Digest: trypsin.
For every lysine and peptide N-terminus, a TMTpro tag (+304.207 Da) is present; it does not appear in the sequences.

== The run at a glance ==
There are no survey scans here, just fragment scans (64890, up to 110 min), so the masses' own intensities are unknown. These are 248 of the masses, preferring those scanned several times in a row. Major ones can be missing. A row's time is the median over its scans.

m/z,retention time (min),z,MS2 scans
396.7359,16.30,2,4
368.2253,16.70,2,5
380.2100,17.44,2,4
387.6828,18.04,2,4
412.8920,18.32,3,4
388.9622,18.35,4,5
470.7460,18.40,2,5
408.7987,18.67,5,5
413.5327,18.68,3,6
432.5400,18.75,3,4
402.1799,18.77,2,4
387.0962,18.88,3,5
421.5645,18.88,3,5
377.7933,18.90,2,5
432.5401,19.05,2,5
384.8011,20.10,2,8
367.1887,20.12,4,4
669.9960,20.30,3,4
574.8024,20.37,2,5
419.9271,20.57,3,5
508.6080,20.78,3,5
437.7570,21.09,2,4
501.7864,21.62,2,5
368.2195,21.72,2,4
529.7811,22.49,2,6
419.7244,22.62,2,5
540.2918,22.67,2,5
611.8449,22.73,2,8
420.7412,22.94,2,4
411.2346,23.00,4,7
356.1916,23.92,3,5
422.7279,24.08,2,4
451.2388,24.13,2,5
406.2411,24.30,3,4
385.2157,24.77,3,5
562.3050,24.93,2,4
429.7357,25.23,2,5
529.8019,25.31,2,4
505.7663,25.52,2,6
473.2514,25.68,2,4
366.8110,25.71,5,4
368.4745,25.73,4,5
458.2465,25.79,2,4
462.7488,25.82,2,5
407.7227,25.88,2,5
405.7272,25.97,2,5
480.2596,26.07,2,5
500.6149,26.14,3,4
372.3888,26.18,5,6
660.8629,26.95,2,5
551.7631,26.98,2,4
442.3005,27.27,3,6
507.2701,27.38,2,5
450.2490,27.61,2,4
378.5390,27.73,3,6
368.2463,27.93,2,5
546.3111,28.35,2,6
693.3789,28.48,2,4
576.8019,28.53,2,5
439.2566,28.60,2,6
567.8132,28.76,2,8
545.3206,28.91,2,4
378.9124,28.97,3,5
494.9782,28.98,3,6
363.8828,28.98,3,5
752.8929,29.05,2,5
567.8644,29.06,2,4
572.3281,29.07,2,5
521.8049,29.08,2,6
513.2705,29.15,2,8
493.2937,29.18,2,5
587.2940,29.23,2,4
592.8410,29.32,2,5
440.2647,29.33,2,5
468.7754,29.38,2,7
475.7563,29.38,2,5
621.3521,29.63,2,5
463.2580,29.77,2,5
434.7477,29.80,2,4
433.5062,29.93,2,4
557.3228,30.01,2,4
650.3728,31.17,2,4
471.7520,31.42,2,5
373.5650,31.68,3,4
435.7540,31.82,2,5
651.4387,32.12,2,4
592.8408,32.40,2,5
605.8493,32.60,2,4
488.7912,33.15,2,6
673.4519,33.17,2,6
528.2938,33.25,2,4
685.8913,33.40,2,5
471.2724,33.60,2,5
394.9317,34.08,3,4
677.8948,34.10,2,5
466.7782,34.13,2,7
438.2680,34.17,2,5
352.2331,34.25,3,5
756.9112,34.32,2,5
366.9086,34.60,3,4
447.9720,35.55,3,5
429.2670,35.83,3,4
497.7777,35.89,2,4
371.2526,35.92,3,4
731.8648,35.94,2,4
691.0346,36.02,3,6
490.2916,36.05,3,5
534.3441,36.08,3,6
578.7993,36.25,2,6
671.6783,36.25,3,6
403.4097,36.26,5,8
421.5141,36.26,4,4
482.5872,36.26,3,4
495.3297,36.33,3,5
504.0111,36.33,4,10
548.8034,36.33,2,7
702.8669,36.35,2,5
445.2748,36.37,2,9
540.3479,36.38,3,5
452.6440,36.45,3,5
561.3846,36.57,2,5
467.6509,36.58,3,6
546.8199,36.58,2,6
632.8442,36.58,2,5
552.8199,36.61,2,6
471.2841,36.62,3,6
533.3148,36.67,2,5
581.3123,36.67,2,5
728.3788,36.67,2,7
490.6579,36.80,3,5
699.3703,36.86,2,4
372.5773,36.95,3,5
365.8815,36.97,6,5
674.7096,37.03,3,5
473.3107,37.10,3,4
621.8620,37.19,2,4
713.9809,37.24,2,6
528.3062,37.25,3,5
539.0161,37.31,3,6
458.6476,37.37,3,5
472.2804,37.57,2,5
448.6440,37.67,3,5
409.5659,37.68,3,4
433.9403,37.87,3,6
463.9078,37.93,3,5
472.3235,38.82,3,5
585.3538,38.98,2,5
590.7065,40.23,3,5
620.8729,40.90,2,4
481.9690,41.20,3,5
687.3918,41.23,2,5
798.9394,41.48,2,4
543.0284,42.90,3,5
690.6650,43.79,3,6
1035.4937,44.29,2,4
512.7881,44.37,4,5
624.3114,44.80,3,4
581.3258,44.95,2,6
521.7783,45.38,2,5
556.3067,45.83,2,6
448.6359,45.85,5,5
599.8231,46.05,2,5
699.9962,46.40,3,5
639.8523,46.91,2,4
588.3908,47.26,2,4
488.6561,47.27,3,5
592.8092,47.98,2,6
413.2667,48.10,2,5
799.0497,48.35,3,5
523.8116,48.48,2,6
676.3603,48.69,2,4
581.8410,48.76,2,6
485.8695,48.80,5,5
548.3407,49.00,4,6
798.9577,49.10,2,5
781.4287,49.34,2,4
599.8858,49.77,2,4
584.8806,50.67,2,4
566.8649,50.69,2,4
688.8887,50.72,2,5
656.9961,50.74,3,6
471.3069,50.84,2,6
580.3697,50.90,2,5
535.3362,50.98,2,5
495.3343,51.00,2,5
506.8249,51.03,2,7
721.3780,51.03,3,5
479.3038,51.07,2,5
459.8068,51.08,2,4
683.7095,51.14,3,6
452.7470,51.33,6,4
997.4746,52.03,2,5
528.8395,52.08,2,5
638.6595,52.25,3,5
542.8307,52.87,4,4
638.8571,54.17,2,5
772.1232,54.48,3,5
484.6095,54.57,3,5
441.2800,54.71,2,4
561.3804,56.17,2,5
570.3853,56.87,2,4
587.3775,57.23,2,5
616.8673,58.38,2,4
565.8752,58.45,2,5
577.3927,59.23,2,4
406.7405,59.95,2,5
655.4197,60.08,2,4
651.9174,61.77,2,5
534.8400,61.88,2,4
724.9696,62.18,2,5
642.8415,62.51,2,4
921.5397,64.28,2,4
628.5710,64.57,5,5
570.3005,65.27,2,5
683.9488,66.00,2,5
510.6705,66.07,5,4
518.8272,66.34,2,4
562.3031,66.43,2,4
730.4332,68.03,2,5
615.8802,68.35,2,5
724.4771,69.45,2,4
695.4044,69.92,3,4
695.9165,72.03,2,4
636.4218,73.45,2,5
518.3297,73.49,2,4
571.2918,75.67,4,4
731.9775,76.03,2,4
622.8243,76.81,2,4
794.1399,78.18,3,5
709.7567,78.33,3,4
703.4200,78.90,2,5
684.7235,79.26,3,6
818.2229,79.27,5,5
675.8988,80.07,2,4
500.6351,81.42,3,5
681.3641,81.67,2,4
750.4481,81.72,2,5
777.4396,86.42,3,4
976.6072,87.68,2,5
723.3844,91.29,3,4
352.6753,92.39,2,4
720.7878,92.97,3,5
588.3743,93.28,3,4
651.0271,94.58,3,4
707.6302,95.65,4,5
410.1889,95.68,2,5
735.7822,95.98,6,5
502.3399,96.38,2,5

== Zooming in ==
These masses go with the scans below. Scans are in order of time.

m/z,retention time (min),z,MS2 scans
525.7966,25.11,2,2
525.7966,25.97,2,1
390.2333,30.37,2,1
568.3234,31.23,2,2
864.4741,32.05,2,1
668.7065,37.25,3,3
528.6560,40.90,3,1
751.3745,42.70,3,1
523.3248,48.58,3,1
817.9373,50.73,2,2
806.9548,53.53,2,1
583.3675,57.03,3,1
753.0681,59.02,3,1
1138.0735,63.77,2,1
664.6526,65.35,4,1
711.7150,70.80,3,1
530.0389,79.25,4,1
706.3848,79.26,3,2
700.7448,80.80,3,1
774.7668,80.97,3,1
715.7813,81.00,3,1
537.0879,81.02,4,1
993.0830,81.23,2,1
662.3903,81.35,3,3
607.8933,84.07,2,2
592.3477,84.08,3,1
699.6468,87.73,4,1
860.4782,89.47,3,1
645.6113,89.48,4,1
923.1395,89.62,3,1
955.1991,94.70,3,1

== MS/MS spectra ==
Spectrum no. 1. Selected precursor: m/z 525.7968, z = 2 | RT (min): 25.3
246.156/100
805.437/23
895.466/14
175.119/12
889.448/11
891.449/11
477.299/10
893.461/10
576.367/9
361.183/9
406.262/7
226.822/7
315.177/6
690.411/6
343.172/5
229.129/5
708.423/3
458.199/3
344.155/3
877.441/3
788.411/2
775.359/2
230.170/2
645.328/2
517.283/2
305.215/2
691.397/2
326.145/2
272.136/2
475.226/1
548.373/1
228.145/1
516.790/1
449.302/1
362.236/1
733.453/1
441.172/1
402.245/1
Peak identities:
mz,ion
175.119,y(1) +R
246.156,y(2) +A
361.183,y(3) +N[+0.9840]
475.226,y(4) +N
645.328,y(6) +AV
406.262,b(1) +T
477.299,b(2) +A
576.367,b(3) +V
690.411,b(4) +N
805.437,b(5) +N[+0.9840]
228.145,y(2)-H2O
229.129,y(2)-NH3
343.172,y(3)-H2O
344.155,y(3)-NH3
458.199,y(4)-NH3
788.411,b(5)-NH3
449.302,a(2)
548.373,a(3)
516.790,prec-H2O++
517.283,prec-NH3++
305.215,tag ion
Leading candidate: TAVNN[+0.9840]AR
Estimated confidence: firm

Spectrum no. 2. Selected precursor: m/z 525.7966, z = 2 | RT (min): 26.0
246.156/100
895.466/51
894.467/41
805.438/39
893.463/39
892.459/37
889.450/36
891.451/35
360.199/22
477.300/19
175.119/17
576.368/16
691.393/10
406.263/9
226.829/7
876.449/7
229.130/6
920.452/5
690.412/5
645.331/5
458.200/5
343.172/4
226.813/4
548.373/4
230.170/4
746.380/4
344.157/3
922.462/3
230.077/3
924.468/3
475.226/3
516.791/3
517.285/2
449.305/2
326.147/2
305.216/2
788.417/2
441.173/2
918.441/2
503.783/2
Same precursor as scan 1. Shared peaks include that scan's b(2), b(3), b(4), b(5), y(1), y(2), y(4) and y(6).
Peak identities:
mz,ion
175.119,y(1) +R
246.156,y(2) +A
475.226,y(4) +NN[+0.9840]
645.331,y(6) +AV
406.263,b(1) +T
477.300,b(2) +A
576.368,b(3) +V
690.412,b(4) +N
805.438,b(5) +N[+0.9840]
229.130,y(2)-NH3
343.172,y(3)-H2O
344.157,y(3)-NH3
458.200,y(4)-NH3
788.417,b(5)-NH3
449.305,a(2)
548.373,a(3)
516.791,prec-H2O++
517.285,prec-NH3++
230.077,int(NN[+0.9840])
305.216,tag ion
Leading candidate: TAVNN[+0.9840]AR
Estimated confidence: fair
Close rivals: TAVN[+0.9840]NAR - speculative
Too few site-determining ions to place the modification firmly.

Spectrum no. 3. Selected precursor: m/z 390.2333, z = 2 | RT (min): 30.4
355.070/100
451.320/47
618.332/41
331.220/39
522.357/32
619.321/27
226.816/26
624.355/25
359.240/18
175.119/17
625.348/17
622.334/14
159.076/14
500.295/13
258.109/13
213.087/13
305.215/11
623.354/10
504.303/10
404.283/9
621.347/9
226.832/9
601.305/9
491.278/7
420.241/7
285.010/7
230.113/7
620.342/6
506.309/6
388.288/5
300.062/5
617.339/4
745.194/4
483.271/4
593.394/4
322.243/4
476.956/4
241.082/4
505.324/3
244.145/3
Peak identities: none
Leading candidate: no confident match

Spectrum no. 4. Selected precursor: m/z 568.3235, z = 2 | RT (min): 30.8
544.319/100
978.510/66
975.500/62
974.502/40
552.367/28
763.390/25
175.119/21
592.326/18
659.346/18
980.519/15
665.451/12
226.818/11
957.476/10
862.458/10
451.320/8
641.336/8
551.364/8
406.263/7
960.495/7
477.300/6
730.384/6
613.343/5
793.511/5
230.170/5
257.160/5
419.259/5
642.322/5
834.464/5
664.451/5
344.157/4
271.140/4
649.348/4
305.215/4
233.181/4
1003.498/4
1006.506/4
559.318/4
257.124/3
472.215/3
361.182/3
Peak identities:
mz,ion
175.119,y(1) +R
544.319,y(5)
659.346,y(6) +N[+0.9840]
730.384,y(7) +A
406.263,b(1) +T
477.300,b(2) +A
592.326,b(3) +N[+0.9840]
649.348,b(4) +G
763.390,b(5) +N
862.458,b(6) +V
257.160,y(2)-NH3
642.322,y(6)-NH3
834.464,a(6)
559.318,prec-H2O++
271.140,int(GNV)
305.215,tag ion
Leading candidate: TAN[+0.9840]GNVVR
Estimated confidence: firm

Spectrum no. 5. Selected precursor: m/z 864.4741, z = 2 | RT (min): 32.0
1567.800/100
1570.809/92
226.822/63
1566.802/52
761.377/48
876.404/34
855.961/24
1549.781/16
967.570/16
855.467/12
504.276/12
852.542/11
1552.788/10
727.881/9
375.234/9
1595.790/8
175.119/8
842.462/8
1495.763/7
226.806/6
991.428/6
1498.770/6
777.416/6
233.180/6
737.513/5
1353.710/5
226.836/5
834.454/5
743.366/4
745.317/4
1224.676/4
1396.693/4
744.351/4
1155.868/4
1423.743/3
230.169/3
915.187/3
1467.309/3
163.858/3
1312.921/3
Peak identities:
mz,ion
175.119,y(1) +R
375.234,y(3) +TV
504.276,y(4) +E
761.377,y(6) +QE
876.404,y(7) +D
991.428,y(8) +D
737.513,b(1) +K
852.542,b(2) +D
967.570,b(3) +D
1224.676,b(5) +QE
1353.710,b(6) +E
727.881,b(7)++ +T
777.416,b(8)++ +V
743.366,y(6)-H2O
744.351,y(6)-NH3
855.467,prec-H2O++
855.961,prec-NH3++
Leading candidate: KDDQEETVR
Estimated confidence: firm

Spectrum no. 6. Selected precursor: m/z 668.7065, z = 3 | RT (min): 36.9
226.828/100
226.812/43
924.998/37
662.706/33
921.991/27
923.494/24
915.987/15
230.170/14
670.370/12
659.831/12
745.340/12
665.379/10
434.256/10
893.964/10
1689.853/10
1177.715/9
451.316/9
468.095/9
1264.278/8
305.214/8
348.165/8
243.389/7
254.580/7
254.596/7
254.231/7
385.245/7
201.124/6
Peak identities: none
Leading candidate: unassigned

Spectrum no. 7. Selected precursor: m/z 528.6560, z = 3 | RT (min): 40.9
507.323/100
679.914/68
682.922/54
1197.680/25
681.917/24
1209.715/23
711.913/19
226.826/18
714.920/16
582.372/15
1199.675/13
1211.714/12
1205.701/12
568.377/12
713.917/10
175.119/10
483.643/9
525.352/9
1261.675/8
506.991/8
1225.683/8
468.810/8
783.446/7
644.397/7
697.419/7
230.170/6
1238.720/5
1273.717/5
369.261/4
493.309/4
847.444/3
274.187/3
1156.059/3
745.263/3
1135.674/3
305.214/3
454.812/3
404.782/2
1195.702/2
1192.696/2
Peak identities:
mz,ion
175.119,y(1) +R
274.187,y(2) +V
847.444,y(7)
369.261,b(1)++ +K
404.782,b(2)++ +A
468.810,b(3)++ +Q
525.352,b(4)++ +L
582.372,b(5)++ +N
783.446,y(7)-CH4SO
507.323,prec-CH4SO+++
305.214,tag ion
Leading candidate: KAQLNM[+15.9949]VR
Estimated confidence: good

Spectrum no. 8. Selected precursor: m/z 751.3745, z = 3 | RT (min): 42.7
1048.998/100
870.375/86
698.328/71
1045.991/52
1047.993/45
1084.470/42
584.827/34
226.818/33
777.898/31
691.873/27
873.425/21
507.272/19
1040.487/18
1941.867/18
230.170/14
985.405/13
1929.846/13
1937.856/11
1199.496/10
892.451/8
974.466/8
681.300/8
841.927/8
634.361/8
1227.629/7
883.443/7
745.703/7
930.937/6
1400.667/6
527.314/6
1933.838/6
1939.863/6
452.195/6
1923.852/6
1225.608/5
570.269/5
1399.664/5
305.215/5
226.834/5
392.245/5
Peak identities:
mz,ion
570.269,y(4)
698.328,y(5) +Q
870.375,y(7) +GD
985.405,y(8) +D
1084.470,y(9) +V
1199.496,y(10) +D
873.425,y(12)++ +NK
930.937,y(13)++ +D
392.245,b(1) +S
507.272,b(2) +D
527.314,b(4)++ +NK
584.827,b(5)++ +D
634.361,b(6)++ +V
691.873,b(7)++ +D
777.898,b(9)++ +GD
841.927,b(10)++ +Q
892.451,b(11)++ +T
452.195,y(3)-NH3
681.300,y(5)-NH3
883.443,b(11)-H2O++
745.703,prec-NH3+++
305.215,tag ion
Leading candidate: SDNKDVDGDQTYMR
Estimated confidence: firm

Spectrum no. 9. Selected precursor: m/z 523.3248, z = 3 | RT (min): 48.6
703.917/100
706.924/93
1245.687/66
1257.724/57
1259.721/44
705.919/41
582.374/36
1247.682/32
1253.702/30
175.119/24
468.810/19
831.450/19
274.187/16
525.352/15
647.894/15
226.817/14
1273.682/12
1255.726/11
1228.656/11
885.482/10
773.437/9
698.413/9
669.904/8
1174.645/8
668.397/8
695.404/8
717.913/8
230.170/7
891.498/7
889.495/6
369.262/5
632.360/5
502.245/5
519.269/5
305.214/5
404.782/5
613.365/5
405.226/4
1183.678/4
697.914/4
Against scan 7, this peptide measures about 15.99 Da lighter. The peaks in common include scan 7's b(1)++, b(2)++, b(3)++, b(4)++, b(5)++, y(1) and y(2). Shifted by that mass: that scan's y(7) to 831.450.
Peak identities:
mz,ion
175.119,y(1) +R
274.187,y(2) +V
405.226,y(3) +M
519.269,y(4) +N
632.360,y(5) +L
831.450,y(7) +AQ
369.262,b(1)++ +K
404.782,b(2)++ +A
468.810,b(3)++ +Q
525.352,b(4)++ +L
582.374,b(5)++ +N
647.894,b(6)++ +M
502.245,y(4)-NH3
305.214,tag ion
Leading candidate: KAQLNMVR
Estimated confidence: firm

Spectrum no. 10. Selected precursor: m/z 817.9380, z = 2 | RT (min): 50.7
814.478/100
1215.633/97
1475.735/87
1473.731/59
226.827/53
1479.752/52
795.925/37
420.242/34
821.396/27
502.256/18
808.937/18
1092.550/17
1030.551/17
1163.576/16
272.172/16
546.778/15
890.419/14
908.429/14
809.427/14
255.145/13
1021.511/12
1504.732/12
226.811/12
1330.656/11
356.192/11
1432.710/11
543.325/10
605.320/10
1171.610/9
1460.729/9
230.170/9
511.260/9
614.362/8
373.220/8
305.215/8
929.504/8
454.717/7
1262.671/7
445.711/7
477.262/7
Peak identities:
mz,ion
272.172,y(2) +PR
373.220,y(3) +T
543.325,y(5) +AV
614.362,y(6) +A
814.478,y(8) +SL
929.504,y(9) +D
1030.551,y(10) +T
1215.633,y(12) +GQ
420.242,b(1) +D
477.262,b(2) +G
605.320,b(3) +Q
821.396,b(5) +TD
908.429,b(6) +S
1021.511,b(7) +L
1092.550,b(8) +A
1163.576,b(9) +A
255.145,y(2)-NH3
356.192,y(3)-NH3
890.419,b(6)-H2O
808.937,prec-H2O++
809.427,prec-NH3++
305.215,tag ion
Leading candidate: DGQTDSLAAVTPR
Estimated confidence: firm

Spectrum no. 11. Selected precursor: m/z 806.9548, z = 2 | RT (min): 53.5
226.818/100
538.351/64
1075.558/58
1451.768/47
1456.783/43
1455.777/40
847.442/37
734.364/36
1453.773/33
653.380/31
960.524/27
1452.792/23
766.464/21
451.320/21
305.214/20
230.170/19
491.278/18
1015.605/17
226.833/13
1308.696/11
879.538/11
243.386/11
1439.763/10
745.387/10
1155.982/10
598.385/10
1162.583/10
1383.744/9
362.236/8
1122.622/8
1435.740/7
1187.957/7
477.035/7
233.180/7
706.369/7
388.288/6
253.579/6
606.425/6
Peak identities:
mz,ion
451.320,y(1) +K
538.351,y(2) +S
653.380,y(3) +D
766.464,y(4) +I
879.538,y(5) +L
1122.622,y(8) +GGE
362.236,b(1) +G
491.278,b(2) +E
734.364,b(5) +GGE
847.442,b(6) +L
960.524,b(7) +I
1075.558,b(8) +D
1162.583,b(9) +S
706.369,a(5)
305.214,tag ion
Leading candidate: GEGGELIDSK
Estimated confidence: firm

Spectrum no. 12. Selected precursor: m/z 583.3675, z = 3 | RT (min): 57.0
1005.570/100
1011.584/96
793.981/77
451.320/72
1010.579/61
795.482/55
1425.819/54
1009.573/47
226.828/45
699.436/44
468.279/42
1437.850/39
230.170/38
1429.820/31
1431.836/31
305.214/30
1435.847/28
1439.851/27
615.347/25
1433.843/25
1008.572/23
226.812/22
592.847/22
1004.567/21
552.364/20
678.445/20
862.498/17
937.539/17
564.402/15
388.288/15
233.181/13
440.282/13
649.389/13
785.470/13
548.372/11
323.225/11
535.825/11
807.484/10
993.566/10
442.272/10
Peak identities:
mz,ion
451.320,y(1) +K
564.402,y(2) +L
678.445,y(3) +N
807.484,y(4) +E
1011.584,y(6) +GF
535.825,b(4)++
592.847,b(5)++ +N
649.389,b(6)++ +L
937.539,y(5)-NH3
993.566,y(6)-H2O
305.214,tag ion
Leading candidate: KGFENLK
Estimated confidence: firm

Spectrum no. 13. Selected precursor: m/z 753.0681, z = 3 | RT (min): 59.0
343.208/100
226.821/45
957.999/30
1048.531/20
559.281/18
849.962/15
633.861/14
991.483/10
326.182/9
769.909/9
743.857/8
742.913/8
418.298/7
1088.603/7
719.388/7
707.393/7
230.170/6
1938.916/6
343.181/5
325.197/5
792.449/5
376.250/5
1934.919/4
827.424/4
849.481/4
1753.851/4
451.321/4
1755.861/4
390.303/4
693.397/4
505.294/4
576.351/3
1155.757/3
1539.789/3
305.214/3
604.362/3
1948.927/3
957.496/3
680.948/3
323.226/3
Peak identities:
mz,ion
343.208,y(3) +PAR
559.281,y(5) +TD
991.483,y(9)
769.909,y(11)++ +KD
827.424,y(12)++ +D
376.250,b(1) +A
505.294,b(2) +E
604.362,b(3) +V
719.388,b(4) +D
576.351,b(5)++ +K
633.861,b(6)++ +D
707.393,b(7)++ +F
742.913,b(8)++ +A
792.449,b(9)++ +V
849.962,b(10)++ +D
957.999,b(12)++ +TD
325.197,y(3)-H2O
326.182,y(3)-NH3
305.214,tag ion
Leading candidate: AEVDKDFAVDTDPAR
Estimated confidence: firm

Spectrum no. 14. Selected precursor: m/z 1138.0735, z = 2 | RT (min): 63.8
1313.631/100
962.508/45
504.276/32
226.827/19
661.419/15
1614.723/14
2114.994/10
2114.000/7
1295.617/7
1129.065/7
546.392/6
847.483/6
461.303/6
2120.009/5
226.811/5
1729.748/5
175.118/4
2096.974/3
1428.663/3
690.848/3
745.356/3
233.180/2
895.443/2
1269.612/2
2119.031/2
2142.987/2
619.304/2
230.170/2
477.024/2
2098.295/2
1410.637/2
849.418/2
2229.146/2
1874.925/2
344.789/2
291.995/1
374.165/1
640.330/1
Peak identities: none
Leading candidate: not identified

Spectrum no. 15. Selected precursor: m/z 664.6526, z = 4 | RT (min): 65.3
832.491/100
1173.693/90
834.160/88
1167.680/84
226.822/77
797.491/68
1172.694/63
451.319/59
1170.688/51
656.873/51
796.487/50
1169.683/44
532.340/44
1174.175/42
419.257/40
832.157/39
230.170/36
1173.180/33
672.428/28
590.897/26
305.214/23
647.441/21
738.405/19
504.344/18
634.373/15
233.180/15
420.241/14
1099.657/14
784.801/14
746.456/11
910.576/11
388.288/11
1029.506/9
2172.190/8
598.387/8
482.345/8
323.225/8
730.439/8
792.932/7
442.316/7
Peak identities:
mz,ion
451.319,y(1) +K
442.316,y(2)++ +K
590.897,y(5)++ +PSL
672.428,y(6)++ +Y
420.241,b(1) +D
634.373,b(3) +TL
656.873,b(6)++ +MKD
738.405,b(7)++ +Y
305.214,tag ion
Leading candidate: DTLMKDYPSLKK
Estimated confidence: firm

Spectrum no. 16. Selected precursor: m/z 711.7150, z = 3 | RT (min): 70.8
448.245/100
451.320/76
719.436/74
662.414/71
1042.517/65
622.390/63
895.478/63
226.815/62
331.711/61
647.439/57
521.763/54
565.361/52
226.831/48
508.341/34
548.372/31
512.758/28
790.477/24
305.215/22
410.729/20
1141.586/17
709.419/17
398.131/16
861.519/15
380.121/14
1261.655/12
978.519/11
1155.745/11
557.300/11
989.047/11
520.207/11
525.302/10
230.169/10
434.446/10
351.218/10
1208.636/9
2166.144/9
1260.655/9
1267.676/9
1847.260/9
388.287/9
Peak identities:
mz,ion
451.320,y(1) +K
508.341,y(2) +G
565.361,y(3) +G
662.414,y(4) +P
331.711,y(4)++
719.436,y(5) +G
790.477,y(6) +A
622.390,b(3) +FGI
709.419,b(4) +S
895.478,b(6) +EG
1042.517,b(7) +M[+15.9949]
1141.586,b(8) +V
978.519,b(7)-CH4SO
1208.636,b(9)-CH4SO
305.215,tag ion
Leading candidate: FGISEGM[+15.9949]VMAAGPGGK
Estimated confidence: firm

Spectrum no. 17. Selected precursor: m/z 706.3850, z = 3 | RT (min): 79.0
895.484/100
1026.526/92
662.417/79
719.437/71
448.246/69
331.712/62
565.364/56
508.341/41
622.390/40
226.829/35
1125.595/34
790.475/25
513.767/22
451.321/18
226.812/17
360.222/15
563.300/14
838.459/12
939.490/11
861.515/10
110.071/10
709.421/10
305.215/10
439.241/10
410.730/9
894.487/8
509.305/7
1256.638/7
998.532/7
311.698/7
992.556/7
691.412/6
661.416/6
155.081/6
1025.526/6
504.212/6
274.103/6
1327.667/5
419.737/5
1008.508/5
Against scan 16, this peptide measures about 15.99 Da lighter. Recurring here: that scan's b(6), y(1), y(2), y(3), y(4), y(4)++, y(5) and y(6). Shifted by that mass: scan 16's b(7) to 1026.526, b(8) to 1125.595.
Peak identities:
mz,ion
451.321,y(1) +K
508.341,y(2) +G
565.364,y(3) +G
662.417,y(4) +P
331.712,y(4)++
719.437,y(5) +G
360.222,y(5)++
790.475,y(6) +A
861.515,y(7) +A
992.556,y(8) +M
509.305,b(2) +FG
622.390,b(3) +I
709.421,b(4) +S
838.459,b(5) +E
895.484,b(6) +G
1026.526,b(7) +M
1125.595,b(8) +V
1256.638,b(9) +M
1327.667,b(10) +A
691.412,b(4)-H2O
1008.508,b(7)-H2O
998.532,a(7)
155.081,int(GP)
274.103,int(SEG)
305.215,tag ion
Leading candidate: FGISEGMVMAAGPGGK
Estimated confidence: firm

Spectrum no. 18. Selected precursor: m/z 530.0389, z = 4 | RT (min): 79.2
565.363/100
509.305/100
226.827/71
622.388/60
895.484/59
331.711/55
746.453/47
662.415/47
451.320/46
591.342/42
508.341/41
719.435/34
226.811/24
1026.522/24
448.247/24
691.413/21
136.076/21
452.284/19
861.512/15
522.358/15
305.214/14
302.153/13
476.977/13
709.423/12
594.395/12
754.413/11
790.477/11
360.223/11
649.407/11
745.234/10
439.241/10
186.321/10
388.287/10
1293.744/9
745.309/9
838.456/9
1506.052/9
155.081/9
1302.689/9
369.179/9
Same neutral mass as scan 17, in a different charge state and at about the same time. Shared peaks include that scan's y(2), y(3), y(4), y(4)++, y(5), y(5)++, y(6) and y(7).
Peak identities:
mz,ion
451.320,y(1) +K
508.341,y(2) +G
565.363,y(3) +G
662.415,y(4) +P
331.711,y(4)++
719.435,y(5) +G
360.223,y(5)++
790.477,y(6) +A
861.512,y(7) +A
452.284,b(1) +F
509.305,b(2) +G
622.388,b(3) +I
709.423,b(4) +S
838.456,b(5) +E
895.484,b(6) +G
1026.522,b(7) +M
691.413,b(4)-H2O
594.395,a(3)
155.081,int(GP)
302.153,int(VMA)
305.214,tag ion
Leading candidate: FGISEGMVMAAGPGGK
Estimated confidence: firm

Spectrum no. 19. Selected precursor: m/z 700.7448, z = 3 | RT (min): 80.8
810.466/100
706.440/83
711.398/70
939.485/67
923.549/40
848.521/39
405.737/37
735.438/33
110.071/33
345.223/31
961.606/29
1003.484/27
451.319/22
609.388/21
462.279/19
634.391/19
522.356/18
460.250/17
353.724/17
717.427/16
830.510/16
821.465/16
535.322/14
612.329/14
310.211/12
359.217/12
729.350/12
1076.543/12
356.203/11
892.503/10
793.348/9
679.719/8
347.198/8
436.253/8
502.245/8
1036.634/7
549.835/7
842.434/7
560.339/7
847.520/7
Peak identities:
mz,ion
451.319,y(1) +K
522.356,y(2) +A
609.388,y(3) +S
706.440,y(4) +P
353.724,y(4)++
821.465,y(5) +D
892.503,y(6) +A
612.329,b(3) +GYS
711.398,b(4) +V
810.466,b(5) +V
923.549,b(6) +L
1036.634,b(7) +L
Leading candidate: GYSVVLLTAADPSAK
Estimated confidence: firm
Probably co-isolated: MVVTLIHPIAM[+15.9949]DDGLR [z=3] - y(3) 345.223, y(4) 460.250, b(2) 535.322, b(3) 634.391, b(4) 735.438, y(7) 793.348, b(5) 848.521, b(6) 961.606, y(9) 1003.484

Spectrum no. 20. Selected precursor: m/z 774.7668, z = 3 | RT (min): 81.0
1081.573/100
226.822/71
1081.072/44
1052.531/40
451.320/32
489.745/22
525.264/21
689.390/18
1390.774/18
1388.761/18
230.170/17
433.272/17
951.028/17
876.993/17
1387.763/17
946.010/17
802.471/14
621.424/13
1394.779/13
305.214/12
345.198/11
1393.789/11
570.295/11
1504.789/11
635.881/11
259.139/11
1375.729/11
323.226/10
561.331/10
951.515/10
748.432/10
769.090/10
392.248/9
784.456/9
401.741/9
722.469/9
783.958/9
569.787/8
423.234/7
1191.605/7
Peak identities:
mz,ion
423.234,y(3) +FTR
1052.531,y(8)
433.272,b(1) +Q
561.331,b(2) +Q
689.390,b(3) +Q
802.471,b(4) +I
635.881,b(8)++
748.432,b(10)++ +PQ
783.958,b(11)++ +A
876.993,b(12)++ +W
259.139,y(2)-NH3
1191.605,y(9)-NH3
1375.729,y(11)-NH3
784.456,b(4)-H2O
769.090,prec-NH3+++
305.214,tag ion
Leading candidate: QQQIQALRPQAWFFTR
Estimated confidence: firm

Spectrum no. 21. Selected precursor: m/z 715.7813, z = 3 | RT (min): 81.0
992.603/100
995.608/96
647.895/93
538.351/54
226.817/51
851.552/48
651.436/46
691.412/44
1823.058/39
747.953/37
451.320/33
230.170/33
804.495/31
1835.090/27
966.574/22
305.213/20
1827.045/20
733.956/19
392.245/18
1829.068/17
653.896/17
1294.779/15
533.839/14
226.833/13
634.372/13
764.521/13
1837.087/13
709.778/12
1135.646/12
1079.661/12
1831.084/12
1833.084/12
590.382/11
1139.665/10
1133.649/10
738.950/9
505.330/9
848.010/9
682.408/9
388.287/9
Peak identities:
mz,ion
451.320,y(1) +K
538.351,y(2) +S
651.436,y(3) +L
764.521,y(4) +I
851.552,y(5) +S
966.574,y(6) +D
1079.661,y(7) +L
392.245,b(1) +S
505.330,b(2) +I
634.372,b(3) +E
533.839,b(4)++ +K
590.382,b(5)++ +L
1294.779,b(6) +D
647.895,b(6)++
691.412,b(7)++ +S
747.953,b(8)++ +I
804.495,b(9)++ +L
848.010,b(10)++ +S
682.408,b(7)-H2O++
738.950,b(8)-H2O++
709.778,prec-H2O+++
305.213,tag ion
Leading candidate: SIEKLDSILSK
Estimated confidence: firm

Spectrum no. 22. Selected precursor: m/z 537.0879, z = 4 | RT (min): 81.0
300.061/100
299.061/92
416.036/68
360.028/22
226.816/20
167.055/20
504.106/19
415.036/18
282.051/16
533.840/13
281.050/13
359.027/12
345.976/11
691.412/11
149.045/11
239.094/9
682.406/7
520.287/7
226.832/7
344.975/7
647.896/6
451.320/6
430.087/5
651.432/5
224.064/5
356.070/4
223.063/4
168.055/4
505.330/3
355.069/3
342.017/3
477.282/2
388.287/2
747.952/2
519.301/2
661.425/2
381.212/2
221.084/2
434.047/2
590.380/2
The same neutral mass as scan 21, at another charge and at about the same time. The peaks in common include scan 21's b(2), b(4)++, b(5)++, b(6)++, b(7)++, b(8)++, y(1) and y(3).
Peak identities:
mz,ion
451.320,y(1) +K
651.432,y(3) +LS
505.330,b(2) +SI
533.840,b(4)++ +EK
590.380,b(5)++ +L
647.896,b(6)++ +D
691.412,b(7)++ +S
747.952,b(8)++ +I
682.406,b(7)-H2O++
Leading candidate: SIEKLDSILSK
Estimated confidence: good

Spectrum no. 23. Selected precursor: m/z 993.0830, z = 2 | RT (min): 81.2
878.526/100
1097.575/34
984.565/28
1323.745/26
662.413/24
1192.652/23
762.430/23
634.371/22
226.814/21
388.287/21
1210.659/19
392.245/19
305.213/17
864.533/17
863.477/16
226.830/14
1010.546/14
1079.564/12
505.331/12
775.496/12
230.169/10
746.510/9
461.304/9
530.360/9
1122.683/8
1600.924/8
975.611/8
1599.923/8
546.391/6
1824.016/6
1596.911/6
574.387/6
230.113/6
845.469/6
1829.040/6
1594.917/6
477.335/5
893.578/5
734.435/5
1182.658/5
Peak identities:
mz,ion
230.113,y(2) +PN
662.413,y(3) +K
775.496,y(4) +I
975.611,y(6) +SI
1122.683,y(7) +F
392.245,b(1) +S
505.331,b(2) +I
634.371,b(3) +E
762.430,b(4) +Q
863.477,b(5) +T
1010.546,b(6) +F
1097.575,b(7) +S
1210.659,b(8) +I
1323.745,b(9) +I
878.526,b(10)++ +K
845.469,b(5)-H2O
1079.564,b(7)-H2O
1192.652,b(8)-H2O
477.335,a(2)
734.435,a(4)
1182.658,a(8)
984.565,prec-NH3++
530.360,int(KP)
546.391,int(IK)
746.510,int(SIIK)
305.213,tag ion
Leading candidate: SIEQTFSIIKPN
Estimated confidence: firm

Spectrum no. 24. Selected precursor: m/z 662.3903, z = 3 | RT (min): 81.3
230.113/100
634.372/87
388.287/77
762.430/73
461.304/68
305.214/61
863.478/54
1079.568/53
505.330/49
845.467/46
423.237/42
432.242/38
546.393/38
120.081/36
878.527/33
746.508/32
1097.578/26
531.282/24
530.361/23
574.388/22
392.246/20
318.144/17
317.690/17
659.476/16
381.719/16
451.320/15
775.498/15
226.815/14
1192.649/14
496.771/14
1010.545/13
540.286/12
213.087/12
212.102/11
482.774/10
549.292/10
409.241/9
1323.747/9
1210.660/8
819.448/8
The same neutral mass as scan 23, at another charge and at about the same time. Shared peaks include scan 23's b(5), b(6), b(7), b(8), b(9), b(10)++, y(2) and y(4).
Peak identities:
mz,ion
230.113,y(2) +PN
775.498,y(4) +IK
392.246,b(1) +S
505.330,b(2) +I
634.372,b(3) +E
762.430,b(4) +Q
863.478,b(5) +T
1010.545,b(6) +F
1097.578,b(7) +S
1210.660,b(8) +I
1323.747,b(9) +I
878.527,b(10)++ +K
212.102,y(2)-H2O
213.087,y(2)-NH3
845.467,b(5)-H2O
1079.568,b(7)-H2O
1192.649,b(8)-H2O
530.361,int(KP)
546.393,int(IK)
659.476,int(IIK)
746.508,int(SIIK)
120.081,Imm-F
305.214,tag ion
Leading candidate: SIEQTFSIIKPN
Estimated confidence: firm

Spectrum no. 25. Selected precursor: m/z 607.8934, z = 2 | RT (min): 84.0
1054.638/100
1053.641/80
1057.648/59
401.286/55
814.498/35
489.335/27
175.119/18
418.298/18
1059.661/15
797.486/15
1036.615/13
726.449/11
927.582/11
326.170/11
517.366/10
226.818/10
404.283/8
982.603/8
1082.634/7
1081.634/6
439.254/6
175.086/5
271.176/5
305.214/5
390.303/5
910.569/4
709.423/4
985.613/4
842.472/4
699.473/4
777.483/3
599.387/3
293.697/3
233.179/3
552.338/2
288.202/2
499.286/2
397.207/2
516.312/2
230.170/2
Peak identities:
mz,ion
175.119,y(1) +R
288.202,y(2) +I
401.286,y(3) +L
516.312,y(4) +D
726.449,y(6) +PL
797.486,y(7) +A
418.298,b(1) +L
489.335,b(2) +A
699.473,b(4) +PL
814.498,b(5) +D
927.582,b(6) +L
271.176,y(2)-NH3
499.286,y(4)-NH3
709.423,y(6)-NH3
390.303,a(1)
326.170,int(PLD)
397.207,int(APLD)
439.254,int(PLDL)
552.338,int(PLDLI)
305.214,tag ion
Leading candidate: LAPLDLIR
Estimated confidence: firm

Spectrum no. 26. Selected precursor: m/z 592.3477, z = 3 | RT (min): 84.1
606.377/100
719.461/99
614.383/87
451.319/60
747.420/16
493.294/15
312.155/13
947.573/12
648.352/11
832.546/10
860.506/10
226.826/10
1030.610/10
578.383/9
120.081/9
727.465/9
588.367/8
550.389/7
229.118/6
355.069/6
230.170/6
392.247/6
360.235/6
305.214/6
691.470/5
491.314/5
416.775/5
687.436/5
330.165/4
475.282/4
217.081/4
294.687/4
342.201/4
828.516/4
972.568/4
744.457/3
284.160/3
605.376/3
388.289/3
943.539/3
Peak identities:
mz,ion
451.319,y(1) +K
550.389,y(2) +V
648.352,b(3) +VED
747.420,b(4) +V
860.506,b(5) +L
120.081,Imm-F
305.214,tag ion
Leading candidate: VEDVLFAM[+15.9949]VK
Estimated confidence: firm
Probably co-isolated: STLIIDTLYK [z=3] - b(2) 493.294, b(3) 606.377, y(2) 614.383, b(4) 719.461, y(3) 727.465, y(4) 828.516, b(5) 832.546, y(5) 943.539, b(6) 947.573

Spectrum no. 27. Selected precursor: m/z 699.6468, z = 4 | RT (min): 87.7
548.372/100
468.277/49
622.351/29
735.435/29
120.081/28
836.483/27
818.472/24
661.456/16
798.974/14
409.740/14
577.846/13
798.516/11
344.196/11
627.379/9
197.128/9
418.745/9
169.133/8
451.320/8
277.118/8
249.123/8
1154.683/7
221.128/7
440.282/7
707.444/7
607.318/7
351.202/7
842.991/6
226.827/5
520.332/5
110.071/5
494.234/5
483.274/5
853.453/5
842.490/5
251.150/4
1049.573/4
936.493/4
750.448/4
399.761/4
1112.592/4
Peak identities:
mz,ion
451.320,y(1) +K
548.372,y(2) +P
661.456,y(3) +L
798.516,y(4) +H
399.761,y(4)++
520.332,y(7)++ +GAI
1154.683,y(8) +N[+0.9840]
577.846,y(8)++
627.379,y(9)++ +V
750.448,y(11)++ +VF
798.974,y(12)++ +P
842.490,y(13)++ +S
468.277,b(1) +Y
622.351,b(3) +PG
735.435,b(4) +L
836.483,b(5) +T
1112.592,b(7) +FE
818.472,b(5)-H2O
440.282,a(1)
707.444,a(4)
169.133,int(PV-CO)
197.128,int(PV)
221.128,int(TF-CO)
249.123,int(TF)
251.150,int(IH)
277.118,int(FE)
344.196,int(PVF)
110.071,Imm-H
120.081,Imm-F
842.991,y(13)++ isotope
Leading candidate: YPGLTFESPVFVN[+0.9840]GAIHLPK
Estimated confidence: firm

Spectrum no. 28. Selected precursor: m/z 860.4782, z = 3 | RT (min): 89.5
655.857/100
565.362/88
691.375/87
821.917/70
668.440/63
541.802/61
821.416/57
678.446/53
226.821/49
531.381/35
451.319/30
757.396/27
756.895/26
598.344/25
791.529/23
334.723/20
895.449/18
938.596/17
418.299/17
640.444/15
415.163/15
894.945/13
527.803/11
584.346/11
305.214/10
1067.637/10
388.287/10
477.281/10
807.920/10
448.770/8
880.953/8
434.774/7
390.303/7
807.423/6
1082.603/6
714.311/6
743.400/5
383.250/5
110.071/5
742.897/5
Peak identities:
mz,ion
451.319,y(1) +K
565.362,y(2) +N
678.446,y(3) +I
791.529,y(4) +L
938.596,y(5) +F
1067.637,y(6) +E
418.299,b(1) +I
531.381,b(2) +I
668.440,b(3) +H
334.723,b(3)++
383.250,b(4)++ +P
448.770,b(5)++ +M
477.281,b(6)++ +G
1082.603,b(7) +E
541.802,b(7)++
598.344,b(8)++ +I
655.857,b(9)++ +D
691.375,b(10)++ +A
756.895,b(11)++ +M
821.416,b(12)++ +E
894.945,b(13)++ +F
390.303,a(1)
640.444,a(3)
415.163,int(PMGE)
110.071,Imm-H
305.214,tag ion
757.396,b(11)++ isotope
821.917,b(12)++ isotope
895.449,b(13)++ isotope
Leading candidate: IIHPMGEIDAMEFLINK
Estimated confidence: firm

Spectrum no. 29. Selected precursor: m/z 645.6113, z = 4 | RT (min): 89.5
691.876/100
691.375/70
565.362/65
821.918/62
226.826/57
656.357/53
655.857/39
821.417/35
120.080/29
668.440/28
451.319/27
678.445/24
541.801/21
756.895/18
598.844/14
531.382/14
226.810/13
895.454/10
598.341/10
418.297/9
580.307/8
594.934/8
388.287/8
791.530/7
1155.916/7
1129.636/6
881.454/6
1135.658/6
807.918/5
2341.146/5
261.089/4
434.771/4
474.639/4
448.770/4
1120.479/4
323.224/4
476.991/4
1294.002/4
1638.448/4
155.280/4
Same neutral mass as scan 28, at another charge and at about the same time. Recurring here: that scan's b(9)++, b(10)++, b(11)++, b(12)++, y(1), y(2), y(3) and y(4).
Peak identities:
mz,ion
451.319,y(1) +K
565.362,y(2) +N
678.445,y(3) +I
791.530,y(4) +L
418.297,b(1) +I
531.382,b(2) +I
668.440,b(3) +H
448.770,b(5)++ +PM
541.801,b(7)++ +GE
598.341,b(8)++ +I
655.857,b(9)++ +D
691.375,b(10)++ +A
756.895,b(11)++ +M
821.417,b(12)++ +E
261.089,int(ME)
120.080,Imm-F
598.844,b(8)++ isotope
656.357,b(9)++ isotope
691.876,b(10)++ isotope
821.918,b(12)++ isotope
Leading candidate: IIHPMGEIDAMEFLINK
Estimated confidence: firm

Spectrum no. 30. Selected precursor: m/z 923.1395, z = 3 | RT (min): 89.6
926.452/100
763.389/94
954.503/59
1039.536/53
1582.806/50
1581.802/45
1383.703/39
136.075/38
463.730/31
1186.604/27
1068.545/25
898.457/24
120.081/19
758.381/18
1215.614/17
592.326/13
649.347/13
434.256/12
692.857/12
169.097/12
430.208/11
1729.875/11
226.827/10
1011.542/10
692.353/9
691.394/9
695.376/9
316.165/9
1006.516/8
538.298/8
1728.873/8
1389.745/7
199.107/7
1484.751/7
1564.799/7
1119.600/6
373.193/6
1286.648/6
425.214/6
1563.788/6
Peak identities:
mz,ion
425.214,y(3) +YSR
538.298,y(4) +I
758.381,y(6) +GY
954.503,y(8) +PV
1068.545,y(9) +N
1215.614,y(10) +F
1286.648,y(11) +A
1383.703,y(12) +P
692.353,y(12)++
1484.751,y(13) +T
1581.802,y(14) +P
1728.873,y(15) +F
434.256,b(1) +E
592.326,b(3) +GT
649.347,b(4) +G
763.389,b(5) +N
926.452,b(6) +Y
1039.536,b(7) +I
1186.604,b(8) +F
1563.788,y(14)-H2O
898.457,a(6)
1011.542,a(7)
169.097,int(PA)
199.107,int(PT)
316.165,int(PAF)
430.208,int(PAFN)
120.081,Imm-F
136.075,Imm-Y
692.857,y(12)++ isotope
1564.799,y(14)-H2O isotope
1582.806,y(14) isotope
1729.875,y(15) isotope
Leading candidate: EGTGNYIFPTPAFNPVGYIYSR
Estimated confidence: firm

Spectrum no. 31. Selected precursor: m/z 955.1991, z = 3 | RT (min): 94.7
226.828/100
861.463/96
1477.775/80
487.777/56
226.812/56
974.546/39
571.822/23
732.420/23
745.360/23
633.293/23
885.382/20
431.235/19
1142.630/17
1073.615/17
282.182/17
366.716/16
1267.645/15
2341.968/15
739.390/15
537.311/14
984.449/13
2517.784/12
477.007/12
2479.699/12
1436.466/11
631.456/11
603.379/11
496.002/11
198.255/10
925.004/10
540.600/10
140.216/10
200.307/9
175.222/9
Peak identities:
mz,ion
633.293,y(5)
885.382,y(7) +HD
984.449,y(8) +V
1267.645,y(11) +GLL
1477.775,y(13) +PL
739.390,y(13)++
603.379,b(3) +AIN
732.420,b(4) +E
861.463,b(5) +E
974.546,b(6) +I
1073.615,b(7) +V
1142.630,b(8)-H2O
Leading candidate: AINEEIVSLLPLGLLVHDQESNR
Estimated confidence: good

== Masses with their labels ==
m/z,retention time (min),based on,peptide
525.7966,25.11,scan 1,TAVNN[+0.9840]AR
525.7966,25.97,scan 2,TAVNN[+0.9840]AR (site uncertain)
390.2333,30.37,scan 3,no label
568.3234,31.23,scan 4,TAN[+0.9840]GNVVR
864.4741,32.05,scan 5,KDDQEETVR
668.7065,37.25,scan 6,no label
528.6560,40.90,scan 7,KAQLNM[+15.9949]VR
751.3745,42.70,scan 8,SDNKDVDGDQTYMR
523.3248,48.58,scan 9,KAQLNMVR
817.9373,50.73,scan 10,DGQTDSLAAVTPR
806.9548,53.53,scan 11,GEGGELIDSK
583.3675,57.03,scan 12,KGFENLK
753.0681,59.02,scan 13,AEVDKDFAVDTDPAR
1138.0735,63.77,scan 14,no label
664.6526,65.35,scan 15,DTLMKDYPSLKK
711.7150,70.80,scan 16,FGISEGM[+15.9949]VMAAGPGGK
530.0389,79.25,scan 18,FGISEGMVMAAGPGGK
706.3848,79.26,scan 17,FGISEGMVMAAGPGGK
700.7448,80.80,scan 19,GYSVVLLTAADPSAK
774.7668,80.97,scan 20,QQQIQALRPQAWFFTR
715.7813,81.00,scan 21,SIEKLDSILSK
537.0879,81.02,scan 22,SIEKLDSILSK
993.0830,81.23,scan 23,SIEQTFSIIKPN
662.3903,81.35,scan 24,SIEQTFSIIKPN
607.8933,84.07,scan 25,LAPLDLIR
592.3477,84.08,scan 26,VEDVLFAM[+15.9949]VK
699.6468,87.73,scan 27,YPGLTFESPVFVN[+0.9840]GAIHLPK
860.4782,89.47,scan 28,IIHPMGEIDAMEFLINK
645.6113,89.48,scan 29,IIHPMGEIDAMEFLINK
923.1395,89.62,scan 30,EGTGNYIFPTPAFNPVGYIYSR
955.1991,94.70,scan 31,AINEEIVSLLPLGLLVHDQESNR